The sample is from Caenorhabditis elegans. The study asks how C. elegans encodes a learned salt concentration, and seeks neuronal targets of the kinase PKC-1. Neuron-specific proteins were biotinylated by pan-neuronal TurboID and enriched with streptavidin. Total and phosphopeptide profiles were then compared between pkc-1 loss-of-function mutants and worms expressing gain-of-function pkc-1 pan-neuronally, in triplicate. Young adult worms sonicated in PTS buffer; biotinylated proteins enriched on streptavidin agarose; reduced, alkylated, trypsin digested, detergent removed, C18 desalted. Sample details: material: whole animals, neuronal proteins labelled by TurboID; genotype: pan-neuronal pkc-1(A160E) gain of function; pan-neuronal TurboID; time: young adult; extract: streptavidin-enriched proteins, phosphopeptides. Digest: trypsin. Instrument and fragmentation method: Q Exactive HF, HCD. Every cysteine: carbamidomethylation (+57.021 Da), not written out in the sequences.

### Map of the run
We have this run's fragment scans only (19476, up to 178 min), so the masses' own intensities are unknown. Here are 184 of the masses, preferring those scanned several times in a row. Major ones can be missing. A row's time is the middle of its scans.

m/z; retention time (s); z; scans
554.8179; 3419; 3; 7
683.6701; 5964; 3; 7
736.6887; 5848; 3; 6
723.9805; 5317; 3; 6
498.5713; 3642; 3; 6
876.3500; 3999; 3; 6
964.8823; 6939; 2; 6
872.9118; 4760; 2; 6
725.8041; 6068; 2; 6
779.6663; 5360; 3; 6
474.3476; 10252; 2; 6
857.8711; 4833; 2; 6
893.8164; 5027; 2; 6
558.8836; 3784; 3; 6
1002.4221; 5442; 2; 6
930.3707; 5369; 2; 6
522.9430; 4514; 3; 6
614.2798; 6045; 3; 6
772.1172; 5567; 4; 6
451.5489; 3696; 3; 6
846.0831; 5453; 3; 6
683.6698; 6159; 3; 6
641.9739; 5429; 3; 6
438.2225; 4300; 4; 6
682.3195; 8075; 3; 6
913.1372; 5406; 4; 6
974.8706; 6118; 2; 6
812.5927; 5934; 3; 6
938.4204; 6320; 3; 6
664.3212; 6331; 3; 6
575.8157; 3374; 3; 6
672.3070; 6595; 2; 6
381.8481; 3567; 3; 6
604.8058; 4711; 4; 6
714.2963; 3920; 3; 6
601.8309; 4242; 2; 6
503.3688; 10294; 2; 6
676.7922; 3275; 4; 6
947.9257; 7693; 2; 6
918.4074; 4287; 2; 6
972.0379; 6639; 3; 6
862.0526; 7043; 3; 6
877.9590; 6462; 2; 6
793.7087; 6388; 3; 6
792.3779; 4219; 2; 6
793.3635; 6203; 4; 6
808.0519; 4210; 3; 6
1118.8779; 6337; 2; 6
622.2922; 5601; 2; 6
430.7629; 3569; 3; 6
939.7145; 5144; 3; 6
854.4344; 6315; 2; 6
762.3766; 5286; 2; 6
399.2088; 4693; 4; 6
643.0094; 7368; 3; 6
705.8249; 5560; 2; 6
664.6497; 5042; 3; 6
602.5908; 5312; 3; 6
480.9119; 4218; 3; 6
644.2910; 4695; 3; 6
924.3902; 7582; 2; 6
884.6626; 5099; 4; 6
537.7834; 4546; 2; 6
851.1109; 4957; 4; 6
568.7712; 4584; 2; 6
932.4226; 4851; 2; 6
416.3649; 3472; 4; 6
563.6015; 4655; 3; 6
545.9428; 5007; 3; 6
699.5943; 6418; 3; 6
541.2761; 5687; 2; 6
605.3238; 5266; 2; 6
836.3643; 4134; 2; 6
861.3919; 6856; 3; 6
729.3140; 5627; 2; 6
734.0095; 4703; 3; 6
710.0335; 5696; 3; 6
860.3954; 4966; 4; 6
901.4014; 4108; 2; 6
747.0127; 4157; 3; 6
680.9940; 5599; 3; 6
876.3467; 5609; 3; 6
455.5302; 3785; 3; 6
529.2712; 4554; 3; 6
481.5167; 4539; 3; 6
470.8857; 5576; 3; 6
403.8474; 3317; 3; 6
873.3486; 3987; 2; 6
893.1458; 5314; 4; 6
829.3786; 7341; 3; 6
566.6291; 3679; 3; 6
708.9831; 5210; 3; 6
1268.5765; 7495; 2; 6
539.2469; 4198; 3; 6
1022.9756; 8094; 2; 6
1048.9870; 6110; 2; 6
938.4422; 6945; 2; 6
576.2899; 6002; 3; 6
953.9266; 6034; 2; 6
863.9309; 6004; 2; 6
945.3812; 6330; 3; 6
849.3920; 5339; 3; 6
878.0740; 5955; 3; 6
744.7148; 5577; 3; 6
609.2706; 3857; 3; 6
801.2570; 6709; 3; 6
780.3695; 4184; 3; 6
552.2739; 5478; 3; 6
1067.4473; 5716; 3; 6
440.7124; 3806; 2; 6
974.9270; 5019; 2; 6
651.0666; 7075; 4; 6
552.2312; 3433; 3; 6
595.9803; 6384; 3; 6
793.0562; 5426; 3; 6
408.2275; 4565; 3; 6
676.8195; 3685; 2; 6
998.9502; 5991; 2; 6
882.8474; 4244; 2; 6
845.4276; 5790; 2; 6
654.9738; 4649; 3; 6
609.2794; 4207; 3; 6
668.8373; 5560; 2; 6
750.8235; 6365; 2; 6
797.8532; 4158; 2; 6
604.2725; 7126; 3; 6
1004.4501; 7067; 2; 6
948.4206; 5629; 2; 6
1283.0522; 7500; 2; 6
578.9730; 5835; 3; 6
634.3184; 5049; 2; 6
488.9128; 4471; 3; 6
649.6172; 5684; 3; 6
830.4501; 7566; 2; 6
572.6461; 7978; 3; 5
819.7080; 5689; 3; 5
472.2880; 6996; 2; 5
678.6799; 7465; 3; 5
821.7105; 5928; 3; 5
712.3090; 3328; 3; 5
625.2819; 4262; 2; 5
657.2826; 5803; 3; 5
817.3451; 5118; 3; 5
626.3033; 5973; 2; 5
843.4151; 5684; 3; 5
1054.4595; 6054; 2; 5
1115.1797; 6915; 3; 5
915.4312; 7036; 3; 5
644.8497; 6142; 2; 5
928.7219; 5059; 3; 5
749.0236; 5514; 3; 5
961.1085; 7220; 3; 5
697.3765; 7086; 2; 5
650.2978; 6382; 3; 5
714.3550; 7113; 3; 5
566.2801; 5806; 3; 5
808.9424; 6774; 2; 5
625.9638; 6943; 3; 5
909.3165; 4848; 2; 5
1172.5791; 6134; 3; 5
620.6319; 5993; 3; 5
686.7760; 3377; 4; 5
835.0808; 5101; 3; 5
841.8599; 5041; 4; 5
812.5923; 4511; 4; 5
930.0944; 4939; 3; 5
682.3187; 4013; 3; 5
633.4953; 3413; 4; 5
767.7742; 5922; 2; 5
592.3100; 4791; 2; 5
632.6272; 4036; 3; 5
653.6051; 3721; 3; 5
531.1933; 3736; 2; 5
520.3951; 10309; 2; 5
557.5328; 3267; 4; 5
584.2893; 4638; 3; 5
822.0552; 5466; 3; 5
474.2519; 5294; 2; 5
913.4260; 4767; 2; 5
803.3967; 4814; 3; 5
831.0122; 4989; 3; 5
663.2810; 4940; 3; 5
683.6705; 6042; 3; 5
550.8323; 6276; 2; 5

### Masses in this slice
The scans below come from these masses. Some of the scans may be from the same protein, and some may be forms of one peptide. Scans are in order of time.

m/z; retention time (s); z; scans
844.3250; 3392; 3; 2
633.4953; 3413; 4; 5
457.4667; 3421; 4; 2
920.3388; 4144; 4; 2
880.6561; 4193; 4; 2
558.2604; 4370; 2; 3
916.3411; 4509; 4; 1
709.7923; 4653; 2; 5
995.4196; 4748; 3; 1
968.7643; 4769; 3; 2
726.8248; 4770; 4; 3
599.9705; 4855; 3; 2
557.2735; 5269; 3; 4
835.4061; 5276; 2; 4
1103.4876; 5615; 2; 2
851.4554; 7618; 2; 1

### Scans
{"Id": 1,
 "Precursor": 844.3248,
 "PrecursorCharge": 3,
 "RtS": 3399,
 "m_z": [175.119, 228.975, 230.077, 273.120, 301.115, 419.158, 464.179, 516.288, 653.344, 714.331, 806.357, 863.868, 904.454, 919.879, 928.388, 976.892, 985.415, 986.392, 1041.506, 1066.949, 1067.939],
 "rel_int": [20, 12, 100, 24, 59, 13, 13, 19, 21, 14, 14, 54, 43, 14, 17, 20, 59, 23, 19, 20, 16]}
Possible identities:
1. GGDAYNEDS(ph)DEEQHGGHHGQGVR | near certain
Fragment matches:
m/z 230.08: b3
m/z 301.12: b4
m/z 985.42: y18-H3PO4++
m/z 863.87: y16-H3PO4++
m/z 904.45: y9
m/z 273.12: a4
m/z 653.34: y6
m/z 1066.95: y19-H3PO4++
m/z 175.12: y1
m/z 1041.51: y10
m/z 516.29: y5
m/z 928.39: y17-H3PO4++
m/z 714.33: y13++
m/z 806.36: y15-H3PO4++
m/z 464.18: b5

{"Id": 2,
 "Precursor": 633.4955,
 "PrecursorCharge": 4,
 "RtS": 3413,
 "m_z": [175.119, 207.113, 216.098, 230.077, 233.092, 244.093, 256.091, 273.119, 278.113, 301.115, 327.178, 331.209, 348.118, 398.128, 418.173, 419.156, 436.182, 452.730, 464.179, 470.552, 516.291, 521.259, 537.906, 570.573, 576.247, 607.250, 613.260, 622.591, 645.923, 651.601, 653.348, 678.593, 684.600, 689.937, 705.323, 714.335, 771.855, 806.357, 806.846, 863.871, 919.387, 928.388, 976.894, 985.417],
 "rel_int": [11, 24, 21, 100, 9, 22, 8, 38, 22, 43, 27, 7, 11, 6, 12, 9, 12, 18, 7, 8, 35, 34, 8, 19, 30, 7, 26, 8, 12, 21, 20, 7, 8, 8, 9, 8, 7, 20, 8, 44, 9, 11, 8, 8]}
The same neutral mass as scan 1, at another charge and at about the same time. Shared peaks include scan 1's b3, b4, b5, y1, y5, y6 and y13++.
Possible identities:
1. GGDAYNEDS(ph)DEEQHGGHHGQGVR | near certain
Fragment matches:
m/z 230.08: b3
m/z 863.87: y16-H3PO4++
m/z 301.12: b4
m/z 273.12: a4
m/z 516.29: y5
m/z 521.26: y10++
m/z 327.18: y6++
m/z 244.09: int(NE)
m/z 278.11: int(YN)
m/z 216.10: int(NE-CO)
m/z 653.35: y6
m/z 806.36: y15-H3PO4++
m/z 452.73: y9++
m/z 436.18: a5
m/z 928.39: y17-H3PO4++
m/z 175.12: y1
m/z 705.32: y13-H2O++
m/z 689.94: y18+++
m/z 985.42: y18-H3PO4++
m/z 714.34: y13++
m/z 464.18: b5
m/z 331.21: y3

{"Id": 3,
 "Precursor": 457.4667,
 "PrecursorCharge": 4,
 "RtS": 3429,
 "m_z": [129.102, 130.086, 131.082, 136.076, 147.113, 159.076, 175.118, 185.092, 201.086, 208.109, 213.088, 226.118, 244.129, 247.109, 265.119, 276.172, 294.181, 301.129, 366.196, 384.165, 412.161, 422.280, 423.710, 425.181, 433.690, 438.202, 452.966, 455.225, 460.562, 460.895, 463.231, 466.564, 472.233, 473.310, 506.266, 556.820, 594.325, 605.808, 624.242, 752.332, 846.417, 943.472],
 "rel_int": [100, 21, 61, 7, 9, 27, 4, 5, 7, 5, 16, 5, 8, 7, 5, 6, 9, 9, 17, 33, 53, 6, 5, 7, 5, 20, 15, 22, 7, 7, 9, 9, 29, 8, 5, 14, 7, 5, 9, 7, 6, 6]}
Possible identities:
1. EYHPDKNPDHGDKFK | near certain
Fragment matches:
m/z 129.10: y1-H2O
m/z 412.16: b3-H2O
m/z 472.23: y8++
m/z 455.23: int(PDKN)
m/z 130.09: y1-NH3
m/z 366.20: y6++
m/z 452.97: p-H2O++++
m/z 463.23: y8-H2O++
m/z 147.11: y1
m/z 624.24: b5-H2O
m/z 466.56: y12+++
m/z 294.18: y2
m/z 594.33: y5
m/z 136.08: Y immonium
m/z 752.33: b6-H2O
m/z 846.42: y7
m/z 943.47: y8
m/z 422.28: y3
m/z 276.17: y2-H2O
m/z 265.12: a2
m/z 433.69: b7-H2O++
m/z 423.71: y7++

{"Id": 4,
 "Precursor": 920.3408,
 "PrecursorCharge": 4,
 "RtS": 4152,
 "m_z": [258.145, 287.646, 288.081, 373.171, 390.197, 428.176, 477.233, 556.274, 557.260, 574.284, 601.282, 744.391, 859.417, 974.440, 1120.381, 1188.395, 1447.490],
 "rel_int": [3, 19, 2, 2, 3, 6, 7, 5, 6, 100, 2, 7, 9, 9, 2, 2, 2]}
Possible identities:
1. EKDLDES(ph)DDM(ox)TENEDHDEM(ox)ANEDDGIPSNEK | toss-up
2. EKDLDESDDM(ox)T(ph)ENEDHDEM(ox)ANEDDGIPSNEK | long shot
Fragment matches for the first candidate:
m/z 574.28: y5
m/z 287.65: y5++
m/z 974.44: y9
m/z 859.42: y8
m/z 744.39: y7
m/z 477.23: y4
m/z 557.26: y5-NH3
m/z 428.18: int(PSNE)
m/z 556.27: y5-H2O
m/z 258.15: b2
m/z 390.20: y3
m/z 373.17: b3
m/z 1447.49: b25-H3PO4++
m/z 601.28: b5
m/z 288.08: int(DDG)

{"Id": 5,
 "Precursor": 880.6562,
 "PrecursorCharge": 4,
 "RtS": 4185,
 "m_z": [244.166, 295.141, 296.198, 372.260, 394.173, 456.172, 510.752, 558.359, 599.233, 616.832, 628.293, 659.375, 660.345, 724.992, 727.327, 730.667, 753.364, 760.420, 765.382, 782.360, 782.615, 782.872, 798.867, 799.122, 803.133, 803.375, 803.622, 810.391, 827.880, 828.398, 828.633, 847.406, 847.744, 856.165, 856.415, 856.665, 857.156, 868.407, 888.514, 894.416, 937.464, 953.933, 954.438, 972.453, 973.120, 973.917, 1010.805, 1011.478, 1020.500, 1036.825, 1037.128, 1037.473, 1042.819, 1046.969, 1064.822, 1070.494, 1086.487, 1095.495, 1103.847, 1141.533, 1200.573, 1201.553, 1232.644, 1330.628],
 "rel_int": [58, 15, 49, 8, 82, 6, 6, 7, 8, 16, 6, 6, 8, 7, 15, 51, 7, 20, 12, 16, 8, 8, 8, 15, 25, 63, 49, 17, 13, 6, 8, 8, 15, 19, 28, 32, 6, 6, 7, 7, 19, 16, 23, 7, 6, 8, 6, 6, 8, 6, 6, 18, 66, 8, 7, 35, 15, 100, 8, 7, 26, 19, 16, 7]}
Possible identities:
1. LVT(ph)PNEEEKPLPGEGDDNGESSEQKTGTEKPK | near certain
Fragment matches:
m/z 1095.50: y21++
m/z 394.17: b3
m/z 1042.82: y29+++
m/z 244.17: y2
m/z 730.67: y21+++
m/z 296.20: b3-H3PO4
m/z 856.67: p-H3PO4++++ 2nd isotope
m/z 856.42: p-H3PO4++++ isotope
m/z 1200.57: y23++
m/z 954.44: y18++ isotope
m/z 760.42: y7
m/z 856.17: p-H3PO4++++
m/z 810.39: y15++
m/z 616.83: y11++
m/z 1232.64: y11
m/z 953.93: y18++
m/z 782.36: y29++++
m/z 727.33: int(PNEEEK)
m/z 1086.49: y21-H2O++
m/z 765.38: b7-H3PO4
m/z 782.87: y29++++ 2nd isotope
m/z 660.35: y12++
m/z 372.26: y3
m/z 798.87: b14-NH3++
m/z 599.23: int(PNEEE)
m/z 1046.97: y20++
m/z 782.62: y29++++ isotope
m/z 1330.63: b11
m/z 894.42: b8-H3PO4
m/z 972.45: y27+++
m/z 888.51: y8
m/z 659.38: y6
m/z 456.17: int(PGEGD)

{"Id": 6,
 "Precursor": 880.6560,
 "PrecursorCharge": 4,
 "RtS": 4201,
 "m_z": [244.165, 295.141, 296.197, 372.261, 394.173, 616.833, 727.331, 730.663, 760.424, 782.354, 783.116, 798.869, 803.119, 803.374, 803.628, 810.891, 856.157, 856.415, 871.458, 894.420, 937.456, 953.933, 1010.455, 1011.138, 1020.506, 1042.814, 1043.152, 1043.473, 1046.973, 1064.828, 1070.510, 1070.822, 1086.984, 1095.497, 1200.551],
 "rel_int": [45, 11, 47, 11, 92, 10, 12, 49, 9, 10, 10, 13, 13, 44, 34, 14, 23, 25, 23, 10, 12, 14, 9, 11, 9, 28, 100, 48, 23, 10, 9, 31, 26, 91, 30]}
The same precursor as scan 5 and at about the same time. Recurring here: scan 5's y7, y11++, y18++, y20++, y21++, y21+++, y23++ and y29+++.
Possible identities:
1. LVT(ph)PNEEEKPLPGEGDDNGESSEQKTGTEKPK | very likely
Fragment matches:
m/z 1043.15: y29+++ isotope
m/z 394.17: b3
m/z 1095.50: y21++
m/z 730.66: y21+++
m/z 296.20: b3-H3PO4
m/z 244.17: y2
m/z 1200.55: y23++
m/z 1042.81: y29+++
m/z 1086.98: y21-NH3++
m/z 856.42: p-H3PO4++++ isotope
m/z 1046.97: y20++
m/z 856.16: p-H3PO4++++
m/z 953.93: y18++
m/z 798.87: b14-NH3++
m/z 372.26: y3
m/z 894.42: b8-H3PO4
m/z 616.83: y11++
m/z 1010.46: y28+++
m/z 760.42: y7

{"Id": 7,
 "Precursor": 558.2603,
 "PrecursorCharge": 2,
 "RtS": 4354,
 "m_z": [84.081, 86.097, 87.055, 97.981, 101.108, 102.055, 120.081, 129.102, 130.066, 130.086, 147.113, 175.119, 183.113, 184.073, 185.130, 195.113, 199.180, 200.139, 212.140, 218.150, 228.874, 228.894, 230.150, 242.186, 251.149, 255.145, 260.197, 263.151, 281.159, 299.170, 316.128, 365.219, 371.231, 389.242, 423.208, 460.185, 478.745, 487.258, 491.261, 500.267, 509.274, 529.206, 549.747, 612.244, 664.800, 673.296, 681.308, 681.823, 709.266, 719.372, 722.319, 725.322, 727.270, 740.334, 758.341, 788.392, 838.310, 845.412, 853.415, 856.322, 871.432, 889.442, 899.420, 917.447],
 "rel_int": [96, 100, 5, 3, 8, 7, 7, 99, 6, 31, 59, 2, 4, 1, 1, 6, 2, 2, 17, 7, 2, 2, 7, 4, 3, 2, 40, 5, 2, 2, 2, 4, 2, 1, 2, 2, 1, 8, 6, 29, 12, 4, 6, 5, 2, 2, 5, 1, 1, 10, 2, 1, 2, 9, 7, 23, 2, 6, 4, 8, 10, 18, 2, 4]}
Possible identities:
1. KTS(ph)GSWEIK | very likely
Fragment matches:
m/z 86.10: L/I immonium
m/z 129.10: y1-H2O
m/z 84.08: K-NH3 immonium
m/z 147.11: y1
m/z 260.20: y2
m/z 130.09: y1-NH3
m/z 788.39: y7-H3PO4
m/z 889.44: y8-H3PO4
m/z 212.14: b2-H2O
m/z 509.27: p-H3PO4++
m/z 871.43: b8-H3PO4
m/z 719.37: y6
m/z 856.32: b7
m/z 101.11: a1
m/z 758.34: b7-H3PO4
m/z 230.15: b2
m/z 102.06: E immonium
m/z 549.75: p-NH3++
m/z 242.19: y2-H2O
m/z 460.19: int(GSWE)
m/z 371.23: y3-H2O
m/z 299.17: b3-H3PO4
m/z 316.13: int(WE)
m/z 838.31: b7-H2O
m/z 709.27: b6-H2O
m/z 389.24: y3

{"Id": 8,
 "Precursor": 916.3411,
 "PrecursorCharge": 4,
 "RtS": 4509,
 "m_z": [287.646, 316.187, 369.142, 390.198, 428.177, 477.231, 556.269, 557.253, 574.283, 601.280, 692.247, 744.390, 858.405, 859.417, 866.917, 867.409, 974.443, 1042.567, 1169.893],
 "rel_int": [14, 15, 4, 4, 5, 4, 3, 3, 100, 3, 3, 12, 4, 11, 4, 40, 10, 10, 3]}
Possible identities:
1. EKDLDES(ph)DDMTENEDHDEM(ox)ANEDDGIPSNEK | long shot
2. EKDLDES(ph)DDM(ox)TENEDHDEMANEDDGIPSNEK | long shot
3. EKDLDESDDM(ox)T(ph)ENEDHDEMANEDDGIPSNEK | long shot
Fragment matches for the first candidate:
m/z 574.28: y5
m/z 287.65: y5++
m/z 744.39: y7
m/z 859.42: y8
m/z 974.44: y9
m/z 428.18: int(PSNE)
m/z 477.23: y4
m/z 390.20: y3
m/z 601.28: b5
m/z 556.27: y5-H2O
m/z 557.25: y5-NH3

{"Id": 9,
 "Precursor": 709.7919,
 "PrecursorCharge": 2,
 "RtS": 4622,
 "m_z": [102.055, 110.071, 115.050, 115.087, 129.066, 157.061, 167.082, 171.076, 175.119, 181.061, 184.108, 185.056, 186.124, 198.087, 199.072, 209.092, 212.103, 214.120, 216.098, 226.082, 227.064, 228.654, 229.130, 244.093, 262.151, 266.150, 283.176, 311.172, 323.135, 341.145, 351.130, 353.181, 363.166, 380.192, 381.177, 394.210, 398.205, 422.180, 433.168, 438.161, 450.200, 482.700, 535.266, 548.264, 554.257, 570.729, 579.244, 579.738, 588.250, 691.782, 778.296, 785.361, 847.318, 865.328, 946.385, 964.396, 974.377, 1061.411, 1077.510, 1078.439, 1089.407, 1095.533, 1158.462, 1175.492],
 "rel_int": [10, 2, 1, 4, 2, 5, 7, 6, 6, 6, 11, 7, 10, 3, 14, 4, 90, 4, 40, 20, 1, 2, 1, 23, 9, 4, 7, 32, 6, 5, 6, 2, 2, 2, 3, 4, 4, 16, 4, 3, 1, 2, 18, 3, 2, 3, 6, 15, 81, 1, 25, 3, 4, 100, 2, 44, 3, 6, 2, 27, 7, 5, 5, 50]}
Possible identities:
1. NEPNVSY(ph)ICSR | near certain
Fragment matches:
m/z 865.33: y6
m/z 212.10: int(PN)
m/z 588.25: y9++
m/z 1175.49: y9
m/z 964.40: y7
m/z 216.10: a2
m/z 311.17: int(PNV)
m/z 1078.44: y8
m/z 778.30: y5
m/z 244.09: b2
m/z 226.08: b2-H2O
m/z 535.27: y4
m/z 422.18: y3
m/z 579.74: y9-NH3++
m/z 184.11: int(PN-CO)
m/z 102.06: E immonium
m/z 186.12: int(NV-CO)
m/z 262.15: y2
m/z 175.12: y1
m/z 323.14: b3-H2O
m/z 579.24: y9-H2O++
m/z 1061.41: y8-NH3
m/z 1158.46: y9-NH3
m/z 341.15: b3
m/z 433.17: y6++
m/z 398.21: int(PNVS)
m/z 847.32: y6-H2O
m/z 214.12: int(NV)
m/z 438.16: b4-NH3
m/z 554.26: b5
m/z 482.70: y7++
m/z 946.39: y7-H2O
m/z 227.06: b2-NH3

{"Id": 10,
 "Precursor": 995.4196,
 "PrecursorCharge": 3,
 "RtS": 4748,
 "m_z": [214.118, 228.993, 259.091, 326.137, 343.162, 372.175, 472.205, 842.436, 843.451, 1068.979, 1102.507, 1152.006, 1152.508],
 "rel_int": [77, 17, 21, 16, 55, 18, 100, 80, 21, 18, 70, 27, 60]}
Possible identities:
1. NVEEIPS(ph)NDEDDEKGPLT(ph)PRPESEK | toss-up
Fragment matches:
m/z 472.21: b4
m/z 842.44: y7
m/z 214.12: b2
m/z 343.16: b3
m/z 259.09: int(EE)
m/z 372.18: int(EEI)
m/z 326.14: b3-NH3

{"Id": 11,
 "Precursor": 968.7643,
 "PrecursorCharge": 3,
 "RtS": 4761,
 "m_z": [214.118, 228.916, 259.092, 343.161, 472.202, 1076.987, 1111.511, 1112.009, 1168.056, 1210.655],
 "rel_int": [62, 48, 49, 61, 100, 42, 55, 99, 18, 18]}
Possible identities:
1. NVEEIPS(ph)NDEDDEKGPLTPRPESEK | toss-up
2. NVEEIPSNDEDDEKGPLT(ph)PRPESEK | long shot
Fragment matches for the first candidate:
m/z 472.20: b4
m/z 1112.01: y20-H3PO4++ isotope
m/z 214.12: b2
m/z 343.16: b3
m/z 1111.51: y20-H3PO4++
m/z 259.09: int(EE)
m/z 1210.66: y11
m/z 1168.06: y21-H3PO4++

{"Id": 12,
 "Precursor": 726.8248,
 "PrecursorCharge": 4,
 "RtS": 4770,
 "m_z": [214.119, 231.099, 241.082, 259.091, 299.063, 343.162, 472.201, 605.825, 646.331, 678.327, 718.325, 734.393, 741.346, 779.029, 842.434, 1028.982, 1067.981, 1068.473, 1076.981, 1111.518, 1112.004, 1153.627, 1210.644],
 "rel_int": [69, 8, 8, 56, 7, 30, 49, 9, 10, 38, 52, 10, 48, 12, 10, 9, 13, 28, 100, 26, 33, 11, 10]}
Possible identities:
1. NVEEIPS(ph)NDEDDEKGPLTPRPESEK | very likely
Fragment matches:
m/z 214.12: b2
m/z 472.20: b4
m/z 343.16: b3
m/z 1111.52: y20-H3PO4++
m/z 1153.63: y10
m/z 1210.64: y11
m/z 734.39: y13++
m/z 842.43: y7
m/z 605.83: y11++

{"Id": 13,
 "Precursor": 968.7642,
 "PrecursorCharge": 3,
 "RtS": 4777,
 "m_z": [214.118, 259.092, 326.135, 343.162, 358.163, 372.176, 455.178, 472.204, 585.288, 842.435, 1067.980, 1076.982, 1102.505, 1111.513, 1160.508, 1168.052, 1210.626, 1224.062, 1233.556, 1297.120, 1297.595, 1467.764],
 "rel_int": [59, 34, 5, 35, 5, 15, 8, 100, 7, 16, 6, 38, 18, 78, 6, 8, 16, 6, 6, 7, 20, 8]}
The same neutral mass as scan 12, at another charge and at about the same time. Recurring here: scan 12's b2, b3, b4, y7 and y11.
Possible identities:
1. NVEEIPS(ph)NDEDDEKGPLTPRPESEK | toss-up
2. NVEEIPSNDEDDEKGPLT(ph)PRPESEK | long shot
Fragment matches for the first candidate:
m/z 472.20: b4
m/z 1111.51: y20-H3PO4++
m/z 214.12: b2
m/z 343.16: b3
m/z 259.09: int(EE)
m/z 842.44: y7
m/z 1210.63: y11
m/z 372.18: int(EEI)
m/z 1168.05: y21-H3PO4++
m/z 455.18: b4-NH3
m/z 1467.76: y13
m/z 585.29: b5
m/z 1160.51: y20++
m/z 358.16: int(VEE)
m/z 326.14: b3-NH3

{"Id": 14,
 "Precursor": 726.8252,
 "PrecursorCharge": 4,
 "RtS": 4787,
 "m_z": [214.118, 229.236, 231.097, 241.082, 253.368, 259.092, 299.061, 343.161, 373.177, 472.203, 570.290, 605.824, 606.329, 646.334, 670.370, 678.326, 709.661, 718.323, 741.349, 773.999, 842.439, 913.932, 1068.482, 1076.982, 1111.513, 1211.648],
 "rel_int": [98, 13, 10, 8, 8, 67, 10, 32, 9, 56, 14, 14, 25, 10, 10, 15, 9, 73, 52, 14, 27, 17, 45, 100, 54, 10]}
The same precursor as scan 12 and at about the same time. Shared peaks include that scan's b2, b3, b4, y7 and y11++.
Possible identities:
1. NVEEIPS(ph)NDEDDEKGPLTPRPESEK | very likely
Fragment matches:
m/z 214.12: b2
m/z 472.20: b4
m/z 1111.51: y20-H3PO4++
m/z 343.16: b3
m/z 842.44: y7
m/z 913.93: y16++
m/z 605.82: y11++
m/z 774.00: y20+++

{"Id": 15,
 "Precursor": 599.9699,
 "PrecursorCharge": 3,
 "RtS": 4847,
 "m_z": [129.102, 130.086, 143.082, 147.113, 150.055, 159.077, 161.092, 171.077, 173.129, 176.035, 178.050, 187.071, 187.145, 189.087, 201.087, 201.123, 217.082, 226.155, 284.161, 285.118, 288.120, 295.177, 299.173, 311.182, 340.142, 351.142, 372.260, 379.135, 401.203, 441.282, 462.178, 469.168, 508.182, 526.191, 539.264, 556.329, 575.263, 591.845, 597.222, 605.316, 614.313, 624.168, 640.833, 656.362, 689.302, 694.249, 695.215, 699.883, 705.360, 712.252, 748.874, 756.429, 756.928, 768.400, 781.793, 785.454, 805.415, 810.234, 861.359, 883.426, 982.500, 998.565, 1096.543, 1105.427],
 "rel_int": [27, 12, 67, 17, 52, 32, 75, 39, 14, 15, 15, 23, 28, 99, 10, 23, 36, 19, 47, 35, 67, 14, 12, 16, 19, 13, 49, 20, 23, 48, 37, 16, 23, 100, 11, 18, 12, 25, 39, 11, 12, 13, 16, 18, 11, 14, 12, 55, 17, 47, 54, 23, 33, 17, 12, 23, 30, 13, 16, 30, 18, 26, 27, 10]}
Possible identities:
1. STLSEALNVDTKS(ph)PKK | near certain
Fragment matches:
m/z 189.09: b2
m/z 161.09: a2
m/z 288.12: int(SEA)
m/z 699.88: y13-H3PO4++
m/z 748.87: y13++
m/z 372.26: y3
m/z 441.28: y4-H3PO4
m/z 284.16: b3-H2O
m/z 171.08: b2-H2O
m/z 217.08: int(SE)
m/z 756.93: y14-H3PO4++ isotope
m/z 805.42: y14++
m/z 883.43: y7
m/z 1096.54: y9
m/z 129.10: y1-H2O
m/z 998.57: y9-H3PO4
m/z 591.85: y11-H3PO4++
m/z 756.43: y14-H3PO4++
m/z 785.45: y7-H3PO4
m/z 201.12: int(LS)
m/z 401.20: int(LSEA)
m/z 226.16: int(PK)
m/z 656.36: y12-H3PO4++
m/z 982.50: y8
m/z 556.33: y10-H3PO4++
m/z 768.40: y6
m/z 147.11: y1
m/z 705.36: y12++
m/z 640.83: y11++
m/z 173.13: int(LS-CO)
m/z 299.17: int(ALN)
m/z 130.09: y1-NH3
m/z 605.32: y10++
m/z 539.26: y4
m/z 201.09: int(EA)

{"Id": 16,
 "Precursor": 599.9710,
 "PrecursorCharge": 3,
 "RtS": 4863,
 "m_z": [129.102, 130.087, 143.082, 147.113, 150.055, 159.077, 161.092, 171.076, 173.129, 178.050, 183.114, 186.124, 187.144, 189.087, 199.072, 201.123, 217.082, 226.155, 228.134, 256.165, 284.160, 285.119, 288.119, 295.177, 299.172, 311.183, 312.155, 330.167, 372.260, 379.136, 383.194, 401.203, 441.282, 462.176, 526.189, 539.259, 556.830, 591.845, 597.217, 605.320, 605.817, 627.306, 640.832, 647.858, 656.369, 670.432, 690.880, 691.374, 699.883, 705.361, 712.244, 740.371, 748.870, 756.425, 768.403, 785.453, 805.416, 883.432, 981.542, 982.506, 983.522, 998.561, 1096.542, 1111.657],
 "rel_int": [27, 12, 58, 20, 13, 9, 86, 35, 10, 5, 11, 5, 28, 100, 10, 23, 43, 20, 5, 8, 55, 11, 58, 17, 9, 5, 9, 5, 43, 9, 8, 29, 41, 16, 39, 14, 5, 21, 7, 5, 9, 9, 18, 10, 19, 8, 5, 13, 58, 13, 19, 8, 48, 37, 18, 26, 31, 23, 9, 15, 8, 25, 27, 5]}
Same precursor as scan 15 and at about the same time. Recurring here: that scan's y7, y8, y9, y10++, y11++, y12++, y13++ and y14++.
Possible identities:
1. STLSEALNVDTKS(ph)PKK | near certain
Fragment matches:
m/z 189.09: b2
m/z 161.09: a2
m/z 699.88: y13-H3PO4++
m/z 288.12: int(SEA)
m/z 284.16: b3-H2O
m/z 748.87: y13++
m/z 217.08: int(SE)
m/z 372.26: y3
m/z 441.28: y4-H3PO4
m/z 756.43: y14-H3PO4++
m/z 171.08: b2-H2O
m/z 805.42: y14++
m/z 401.20: int(LSEA)
m/z 129.10: y1-H2O
m/z 1096.54: y9
m/z 785.45: y7-H3PO4
m/z 998.56: y9-H3PO4
m/z 883.43: y7
m/z 201.12: int(LS)
m/z 591.85: y11-H3PO4++
m/z 147.11: y1
m/z 226.16: int(PK)
m/z 656.37: y12-H3PO4++
m/z 640.83: y11++
m/z 768.40: y6
m/z 982.51: y8
m/z 539.26: y4
m/z 705.36: y12++
m/z 130.09: y1-NH3
m/z 183.11: int(LS-H2O)
m/z 173.13: int(LS-CO)
m/z 199.07: int(SE-H2O)
m/z 312.16: int(LSE-H2O)
m/z 299.17: int(ALN)
m/z 670.43: y6-H3PO4
m/z 228.13: int(LN)
m/z 330.17: int(LSE)
m/z 1111.66: y10-H3PO4
m/z 605.32: y10++

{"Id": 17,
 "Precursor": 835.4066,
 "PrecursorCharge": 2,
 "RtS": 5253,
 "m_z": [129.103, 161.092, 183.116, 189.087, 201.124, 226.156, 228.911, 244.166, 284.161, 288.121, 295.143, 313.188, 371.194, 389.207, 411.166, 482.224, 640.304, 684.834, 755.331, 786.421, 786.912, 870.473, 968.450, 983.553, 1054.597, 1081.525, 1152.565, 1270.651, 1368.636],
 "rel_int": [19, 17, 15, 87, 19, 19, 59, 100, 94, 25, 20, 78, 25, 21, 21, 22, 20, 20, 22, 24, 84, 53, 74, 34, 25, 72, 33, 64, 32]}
Relative to scan 15, this peptide measures about 128.09 Da lighter. Shared peaks include that scan's b2. Moved by the same mass: that scan's y3 to 244.17 (y2 here), y4 to 411.17 (y3 here), y6 to 640.30 (y5 here), y7 to 755.33 (y6 here), y9 to 968.45 (y8 here).
Possible identities:
1. STLSEALNVDTKS(ph)PK | near certain
Fragment matches:
m/z 244.17: y2
m/z 284.16: b3-H2O
m/z 189.09: b2
m/z 313.19: y3-H3PO4
m/z 968.45: y8
m/z 1081.53: y9
m/z 1270.65: y12-H3PO4
m/z 870.47: y8-H3PO4
m/z 983.55: y9-H3PO4
m/z 1152.57: y10
m/z 1368.64: y12
m/z 1054.60: y10-H3PO4
m/z 371.19: b4-H2O
m/z 288.12: int(SEA)
m/z 786.42: p-H3PO4++
m/z 755.33: y6
m/z 411.17: y3
m/z 389.21: b4
m/z 684.83: y12++
m/z 640.30: y5
m/z 201.12: int(LS)
m/z 226.16: y2-H2O
m/z 129.10: y1-H2O
m/z 161.09: a2

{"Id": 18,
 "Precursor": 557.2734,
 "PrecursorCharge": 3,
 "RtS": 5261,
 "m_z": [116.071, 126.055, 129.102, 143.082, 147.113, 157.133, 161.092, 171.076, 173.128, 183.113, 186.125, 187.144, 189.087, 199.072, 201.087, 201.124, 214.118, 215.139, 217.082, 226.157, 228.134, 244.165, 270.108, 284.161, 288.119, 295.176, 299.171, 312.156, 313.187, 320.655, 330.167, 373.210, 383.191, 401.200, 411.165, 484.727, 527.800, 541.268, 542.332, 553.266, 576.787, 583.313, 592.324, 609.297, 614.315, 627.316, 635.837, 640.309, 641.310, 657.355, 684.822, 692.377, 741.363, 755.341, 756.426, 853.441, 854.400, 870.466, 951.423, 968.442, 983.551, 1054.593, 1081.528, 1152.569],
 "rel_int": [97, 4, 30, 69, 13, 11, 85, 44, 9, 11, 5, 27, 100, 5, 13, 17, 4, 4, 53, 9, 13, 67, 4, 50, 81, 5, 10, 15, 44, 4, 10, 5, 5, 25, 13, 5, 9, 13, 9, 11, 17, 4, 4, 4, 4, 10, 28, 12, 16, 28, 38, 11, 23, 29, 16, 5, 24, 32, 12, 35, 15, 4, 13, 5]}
The same neutral mass as scan 17, at another charge and at about the same time. The peaks in common include scan 17's y2, y3, y5, y6, y8, y9, y10 and y12++.
Possible identities:
1. STLSEALNVDTKS(ph)PK | near certain
Fragment matches:
m/z 189.09: b2
m/z 161.09: a2
m/z 288.12: int(SEA)
m/z 244.17: y2
m/z 217.08: int(SE)
m/z 284.16: b3-H2O
m/z 171.08: b2-H2O
m/z 313.19: y3-H3PO4
m/z 684.82: y12++
m/z 968.44: y8
m/z 870.47: y8-H3PO4
m/z 129.10: y1-H2O
m/z 755.34: y6
m/z 635.84: y12-H3PO4++
m/z 657.36: y6-H3PO4
m/z 187.14: int(TL-CO)
m/z 401.20: int(LSEA)
m/z 854.40: y7
m/z 741.36: y13++
m/z 201.12: int(LS)
m/z 576.79: y10++
m/z 756.43: y7-H3PO4
m/z 641.31: y11++
m/z 312.16: int(LSE-H2O)
m/z 983.55: y9-H3PO4
m/z 201.09: int(EA)
m/z 228.13: int(LN)
m/z 1081.53: y9
m/z 147.11: y1
m/z 541.27: y9++
m/z 411.17: y3
m/z 951.42: y8-NH3
m/z 640.31: y5
m/z 183.11: int(LS-H2O)
m/z 692.38: y13-H3PO4++
m/z 330.17: int(LSE)
m/z 299.17: int(ALN)
m/z 173.13: int(LS-CO)
m/z 527.80: y10-H3PO4++
m/z 542.33: y5-H3PO4
m/z 226.16: y2-H2O
m/z 186.13: int(NV-CO)
m/z 1152.57: y10
m/z 199.07: int(SE-H2O)
m/z 484.73: y8++
m/z 270.11: int(SEA-H2O)
m/z 214.12: int(NV)
m/z 1054.59: y10-H3PO4
m/z 592.32: y11-H3PO4++
m/z 215.14: int(TL)
m/z 320.66: y5++

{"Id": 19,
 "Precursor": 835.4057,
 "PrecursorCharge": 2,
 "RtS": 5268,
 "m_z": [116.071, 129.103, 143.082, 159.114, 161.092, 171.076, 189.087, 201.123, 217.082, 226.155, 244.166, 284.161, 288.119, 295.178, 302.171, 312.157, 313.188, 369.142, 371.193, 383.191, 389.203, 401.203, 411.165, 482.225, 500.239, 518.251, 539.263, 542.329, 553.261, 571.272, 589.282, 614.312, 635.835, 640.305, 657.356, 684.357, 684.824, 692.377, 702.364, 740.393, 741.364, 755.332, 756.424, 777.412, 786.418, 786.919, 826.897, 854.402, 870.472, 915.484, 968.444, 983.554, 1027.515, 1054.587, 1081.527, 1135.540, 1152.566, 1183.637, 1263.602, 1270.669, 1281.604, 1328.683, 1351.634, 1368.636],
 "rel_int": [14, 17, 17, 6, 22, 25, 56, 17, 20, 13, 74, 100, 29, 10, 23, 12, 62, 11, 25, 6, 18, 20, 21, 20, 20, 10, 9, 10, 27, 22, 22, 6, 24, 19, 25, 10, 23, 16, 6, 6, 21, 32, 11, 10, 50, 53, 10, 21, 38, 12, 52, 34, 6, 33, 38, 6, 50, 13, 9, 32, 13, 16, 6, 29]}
The same neutral mass as scan 18, at another charge and at about the same time. The peaks in common include that scan's y5, y6, y7, y8, y9, y10, y12++ and y13++.
Possible identities:
1. STLSEALNVDTKS(ph)PK | near certain
Fragment matches:
m/z 284.16: b3-H2O
m/z 244.17: y2
m/z 313.19: y3-H3PO4
m/z 189.09: b2
m/z 786.92: p-H3PO4++ isotope
m/z 968.44: y8
m/z 1152.57: y10
m/z 786.42: p-H3PO4++
m/z 870.47: y8-H3PO4
m/z 1081.53: y9
m/z 983.55: y9-H3PO4
m/z 1054.59: y10-H3PO4
m/z 1270.67: y12-H3PO4
m/z 755.33: y6
m/z 288.12: int(SEA)
m/z 1368.64: y12
m/z 371.19: b4-H2O
m/z 657.36: y6-H3PO4
m/z 171.08: b2-H2O
m/z 635.84: y12-H3PO4++
m/z 302.17: b3
m/z 684.82: y12++
m/z 161.09: a2
m/z 571.27: b6-H2O
m/z 589.28: b6
m/z 854.40: y7
m/z 741.36: y13++
m/z 411.17: y3
m/z 401.20: int(LSEA)
m/z 217.08: int(SE)
m/z 500.24: b5-H2O
m/z 640.31: y5
m/z 389.20: b4
m/z 129.10: y1-H2O
m/z 201.12: int(LS)
m/z 692.38: y13-H3PO4++
m/z 1328.68: b13-H3PO4
m/z 1281.60: y11
m/z 226.16: y2-H2O
m/z 1183.64: y11-H3PO4
m/z 915.48: b9
m/z 756.42: y7-H3PO4
m/z 542.33: y5-H3PO4
m/z 826.90: p-NH3++
m/z 518.25: b5
m/z 684.36: b7-H2O
m/z 539.26: y4
m/z 1263.60: y11-H2O
m/z 1135.54: y10-NH3
m/z 702.36: b7

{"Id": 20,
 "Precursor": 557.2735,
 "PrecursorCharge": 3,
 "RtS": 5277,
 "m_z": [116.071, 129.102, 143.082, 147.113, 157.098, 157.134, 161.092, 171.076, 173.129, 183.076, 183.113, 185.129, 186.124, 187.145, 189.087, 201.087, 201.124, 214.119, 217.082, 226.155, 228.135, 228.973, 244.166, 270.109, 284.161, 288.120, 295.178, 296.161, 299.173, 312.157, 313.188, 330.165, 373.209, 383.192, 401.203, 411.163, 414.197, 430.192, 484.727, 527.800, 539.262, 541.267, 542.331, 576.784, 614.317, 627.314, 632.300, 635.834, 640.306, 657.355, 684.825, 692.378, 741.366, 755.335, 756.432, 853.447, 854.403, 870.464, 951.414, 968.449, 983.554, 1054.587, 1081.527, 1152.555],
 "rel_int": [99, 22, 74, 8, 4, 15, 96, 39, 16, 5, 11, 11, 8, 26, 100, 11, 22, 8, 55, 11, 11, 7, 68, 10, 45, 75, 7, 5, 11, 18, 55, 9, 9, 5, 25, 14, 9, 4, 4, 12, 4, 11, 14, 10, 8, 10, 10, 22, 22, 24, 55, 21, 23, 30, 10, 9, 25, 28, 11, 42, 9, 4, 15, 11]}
Same neutral mass as scan 17, at another charge and at about the same time. Recurring here: scan 17's y2, y3, y5, y6, y8, y9, y10 and y12++.
Possible identities:
1. STLSEALNVDTKS(ph)PK | near certain
Fragment matches:
m/z 189.09: b2
m/z 161.09: a2
m/z 288.12: int(SEA)
m/z 244.17: y2
m/z 217.08: int(SE)
m/z 313.19: y3-H3PO4
m/z 684.83: y12++
m/z 284.16: b3-H2O
m/z 968.45: y8
m/z 171.08: b2-H2O
m/z 755.34: y6
m/z 870.46: y8-H3PO4
m/z 401.20: int(LSEA)
m/z 854.40: y7
m/z 657.36: y6-H3PO4
m/z 741.37: y13++
m/z 635.83: y12-H3PO4++
m/z 640.31: y5
m/z 129.10: y1-H2O
m/z 201.12: int(LS)
m/z 692.38: y13-H3PO4++
m/z 312.16: int(LSE-H2O)
m/z 173.13: int(LS-CO)
m/z 157.13: int(AL-CO)
m/z 1081.53: y9
m/z 411.16: y3
m/z 542.33: y5-H3PO4
m/z 527.80: y10-H3PO4++
m/z 228.14: int(LN)
m/z 951.41: y8-NH3
m/z 299.17: int(ALN)
m/z 1152.56: y10
m/z 183.11: int(LS-H2O)
m/z 226.16: y2-H2O
m/z 541.27: y9++
m/z 185.13: int(AL)
m/z 201.09: int(EA)
m/z 576.78: y10++
m/z 756.43: y7-H3PO4
m/z 632.30: y11-H2O++
m/z 270.11: int(SEA-H2O)
m/z 330.17: int(LSE)
m/z 983.55: y9-H3PO4
m/z 147.11: y1
m/z 186.12: int(NV-CO)
m/z 214.12: int(NV)
m/z 183.08: int(EA-H2O)
m/z 1054.59: y10-H3PO4
m/z 157.10: y3-H3PO4++
m/z 430.19: int(NVDT)
m/z 484.73: y8++
m/z 539.26: y4

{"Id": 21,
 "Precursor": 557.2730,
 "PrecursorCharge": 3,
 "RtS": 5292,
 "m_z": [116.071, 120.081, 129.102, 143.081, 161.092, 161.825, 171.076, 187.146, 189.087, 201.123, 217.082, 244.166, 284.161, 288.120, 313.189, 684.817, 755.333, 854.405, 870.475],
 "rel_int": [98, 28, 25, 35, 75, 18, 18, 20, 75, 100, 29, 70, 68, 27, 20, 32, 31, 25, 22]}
The same neutral mass as scan 19, at another charge and at about the same time. The peaks in common include scan 19's b2, y2, y6, y7 and y12++.
Possible identities:
1. STLSEALNVDTKS(ph)PK | very likely
Fragment matches:
m/z 201.12: int(LS)
m/z 161.09: a2
m/z 189.09: b2
m/z 244.17: y2
m/z 284.16: b3-H2O
m/z 684.82: y12++
m/z 755.33: y6
m/z 217.08: int(SE)
m/z 288.12: int(SEA)
m/z 854.41: y7
m/z 129.10: y1-H2O
m/z 870.48: y8-H3PO4
m/z 313.19: y3-H3PO4
m/z 171.08: b2-H2O

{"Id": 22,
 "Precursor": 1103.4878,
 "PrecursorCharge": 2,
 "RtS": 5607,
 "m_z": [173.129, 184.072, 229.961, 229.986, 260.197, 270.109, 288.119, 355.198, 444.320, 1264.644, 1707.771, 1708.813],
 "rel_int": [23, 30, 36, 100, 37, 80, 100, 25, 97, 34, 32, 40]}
Possible identities:
1. AESISS(ph)ASESSEDSESVAILK | long shot
2. AESISSAS(ph)ESSEDSESVAILK | long shot
3. AESIS(ph)SASESSEDSESVAILK | long shot
4. AESISSASESSEDS(ph)ESVAILK | long shot
Fragment matches for the first candidate:
m/z 288.12: b3
m/z 444.32: y4
m/z 270.11: b3-H2O
m/z 260.20: y2
m/z 1264.64: y12
m/z 1707.77: y17-H3PO4

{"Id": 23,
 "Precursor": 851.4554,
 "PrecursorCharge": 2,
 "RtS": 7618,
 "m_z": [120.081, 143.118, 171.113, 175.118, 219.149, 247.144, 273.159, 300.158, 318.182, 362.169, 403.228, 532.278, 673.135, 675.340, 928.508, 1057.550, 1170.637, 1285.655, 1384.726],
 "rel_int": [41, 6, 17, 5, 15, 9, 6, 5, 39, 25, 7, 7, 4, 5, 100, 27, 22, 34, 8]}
Possible identities: unknown

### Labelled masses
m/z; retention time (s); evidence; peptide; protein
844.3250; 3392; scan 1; GGDAYNEDS(ph)DEEQHGGHHGQGVR; dnj-19
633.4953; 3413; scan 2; GGDAYNEDS(ph)DEEQHGGHHGQGVR; dnj-19
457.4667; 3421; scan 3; EYHPDKNPDHGDKFK; dnj-19
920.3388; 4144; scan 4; EKDLDES(ph)DDM(ox)TENEDHDEM(ox)ANEDDGIPSNEK (site uncertain); tps-1
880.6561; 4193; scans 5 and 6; LVT(ph)PNEEEKPLPGEGDDNGESSEQKTGTEKPK; BSD domain-containing protein (Q965R9)
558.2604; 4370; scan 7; KTS(ph)GSWEIK; tps-1
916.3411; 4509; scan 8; EKDLDES(ph)DDMTENEDHDEM(ox)ANEDDGIPSNEK (only a guess); tps-1, if the peptide is right
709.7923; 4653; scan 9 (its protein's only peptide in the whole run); NEPNVSY(ph)ICSR; gsk-3 (rests on one peptide)
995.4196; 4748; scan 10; NVEEIPS(ph)NDEDDEKGPLT(ph)PRPESEK (uncertain); BSD domain-containing protein (Q965R9), if the peptide is right
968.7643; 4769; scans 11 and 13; NVEEIPS(ph)NDEDDEKGPLTPRPESEK (site uncertain); BSD domain-containing protein (Q965R9)
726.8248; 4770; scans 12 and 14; NVEEIPS(ph)NDEDDEKGPLTPRPESEK; BSD domain-containing protein (Q965R9)
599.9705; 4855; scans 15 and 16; STLSEALNVDTKS(ph)PKK; BSD domain-containing protein (Q965R9)
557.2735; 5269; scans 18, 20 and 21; STLSEALNVDTKS(ph)PK; BSD domain-containing protein (Q965R9)
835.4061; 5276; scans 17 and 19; STLSEALNVDTKS(ph)PK; BSD domain-containing protein (Q965R9)
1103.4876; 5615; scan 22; AESISS(ph)ASESSEDSESVAILK (only a guess); tps-1, if the peptide is right
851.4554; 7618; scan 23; unknown; -

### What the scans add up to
- Scans 1, 2 and 3: 2 peptides of DNaJ domain (Prokaryotic heat shock protein) (dnj-19, O16303). These scans cover residues 39-53 and 413-435 of its 439 residues.
- Scans 4 and 7: 2 peptides of Alpha,alpha-trehalose-phosphate synthase [UDP-forming] 1 (tps-1, Q7YZT6). These scans cover residues 74-104 and 340-348 of its 1331 residues. Scans 8 and 22 may belong here too.
- Scans 5, 6, 12, 13, 14, 15, 16, 17, 18, 19, 20 and 21: 4 peptides of BSD domain-containing protein (CELE_Y97E10AR.6, Q965R9). These scans cover residues 105-136, 276-291 and 334-358 of its 368 residues. Scans 10 and 11 may belong here too.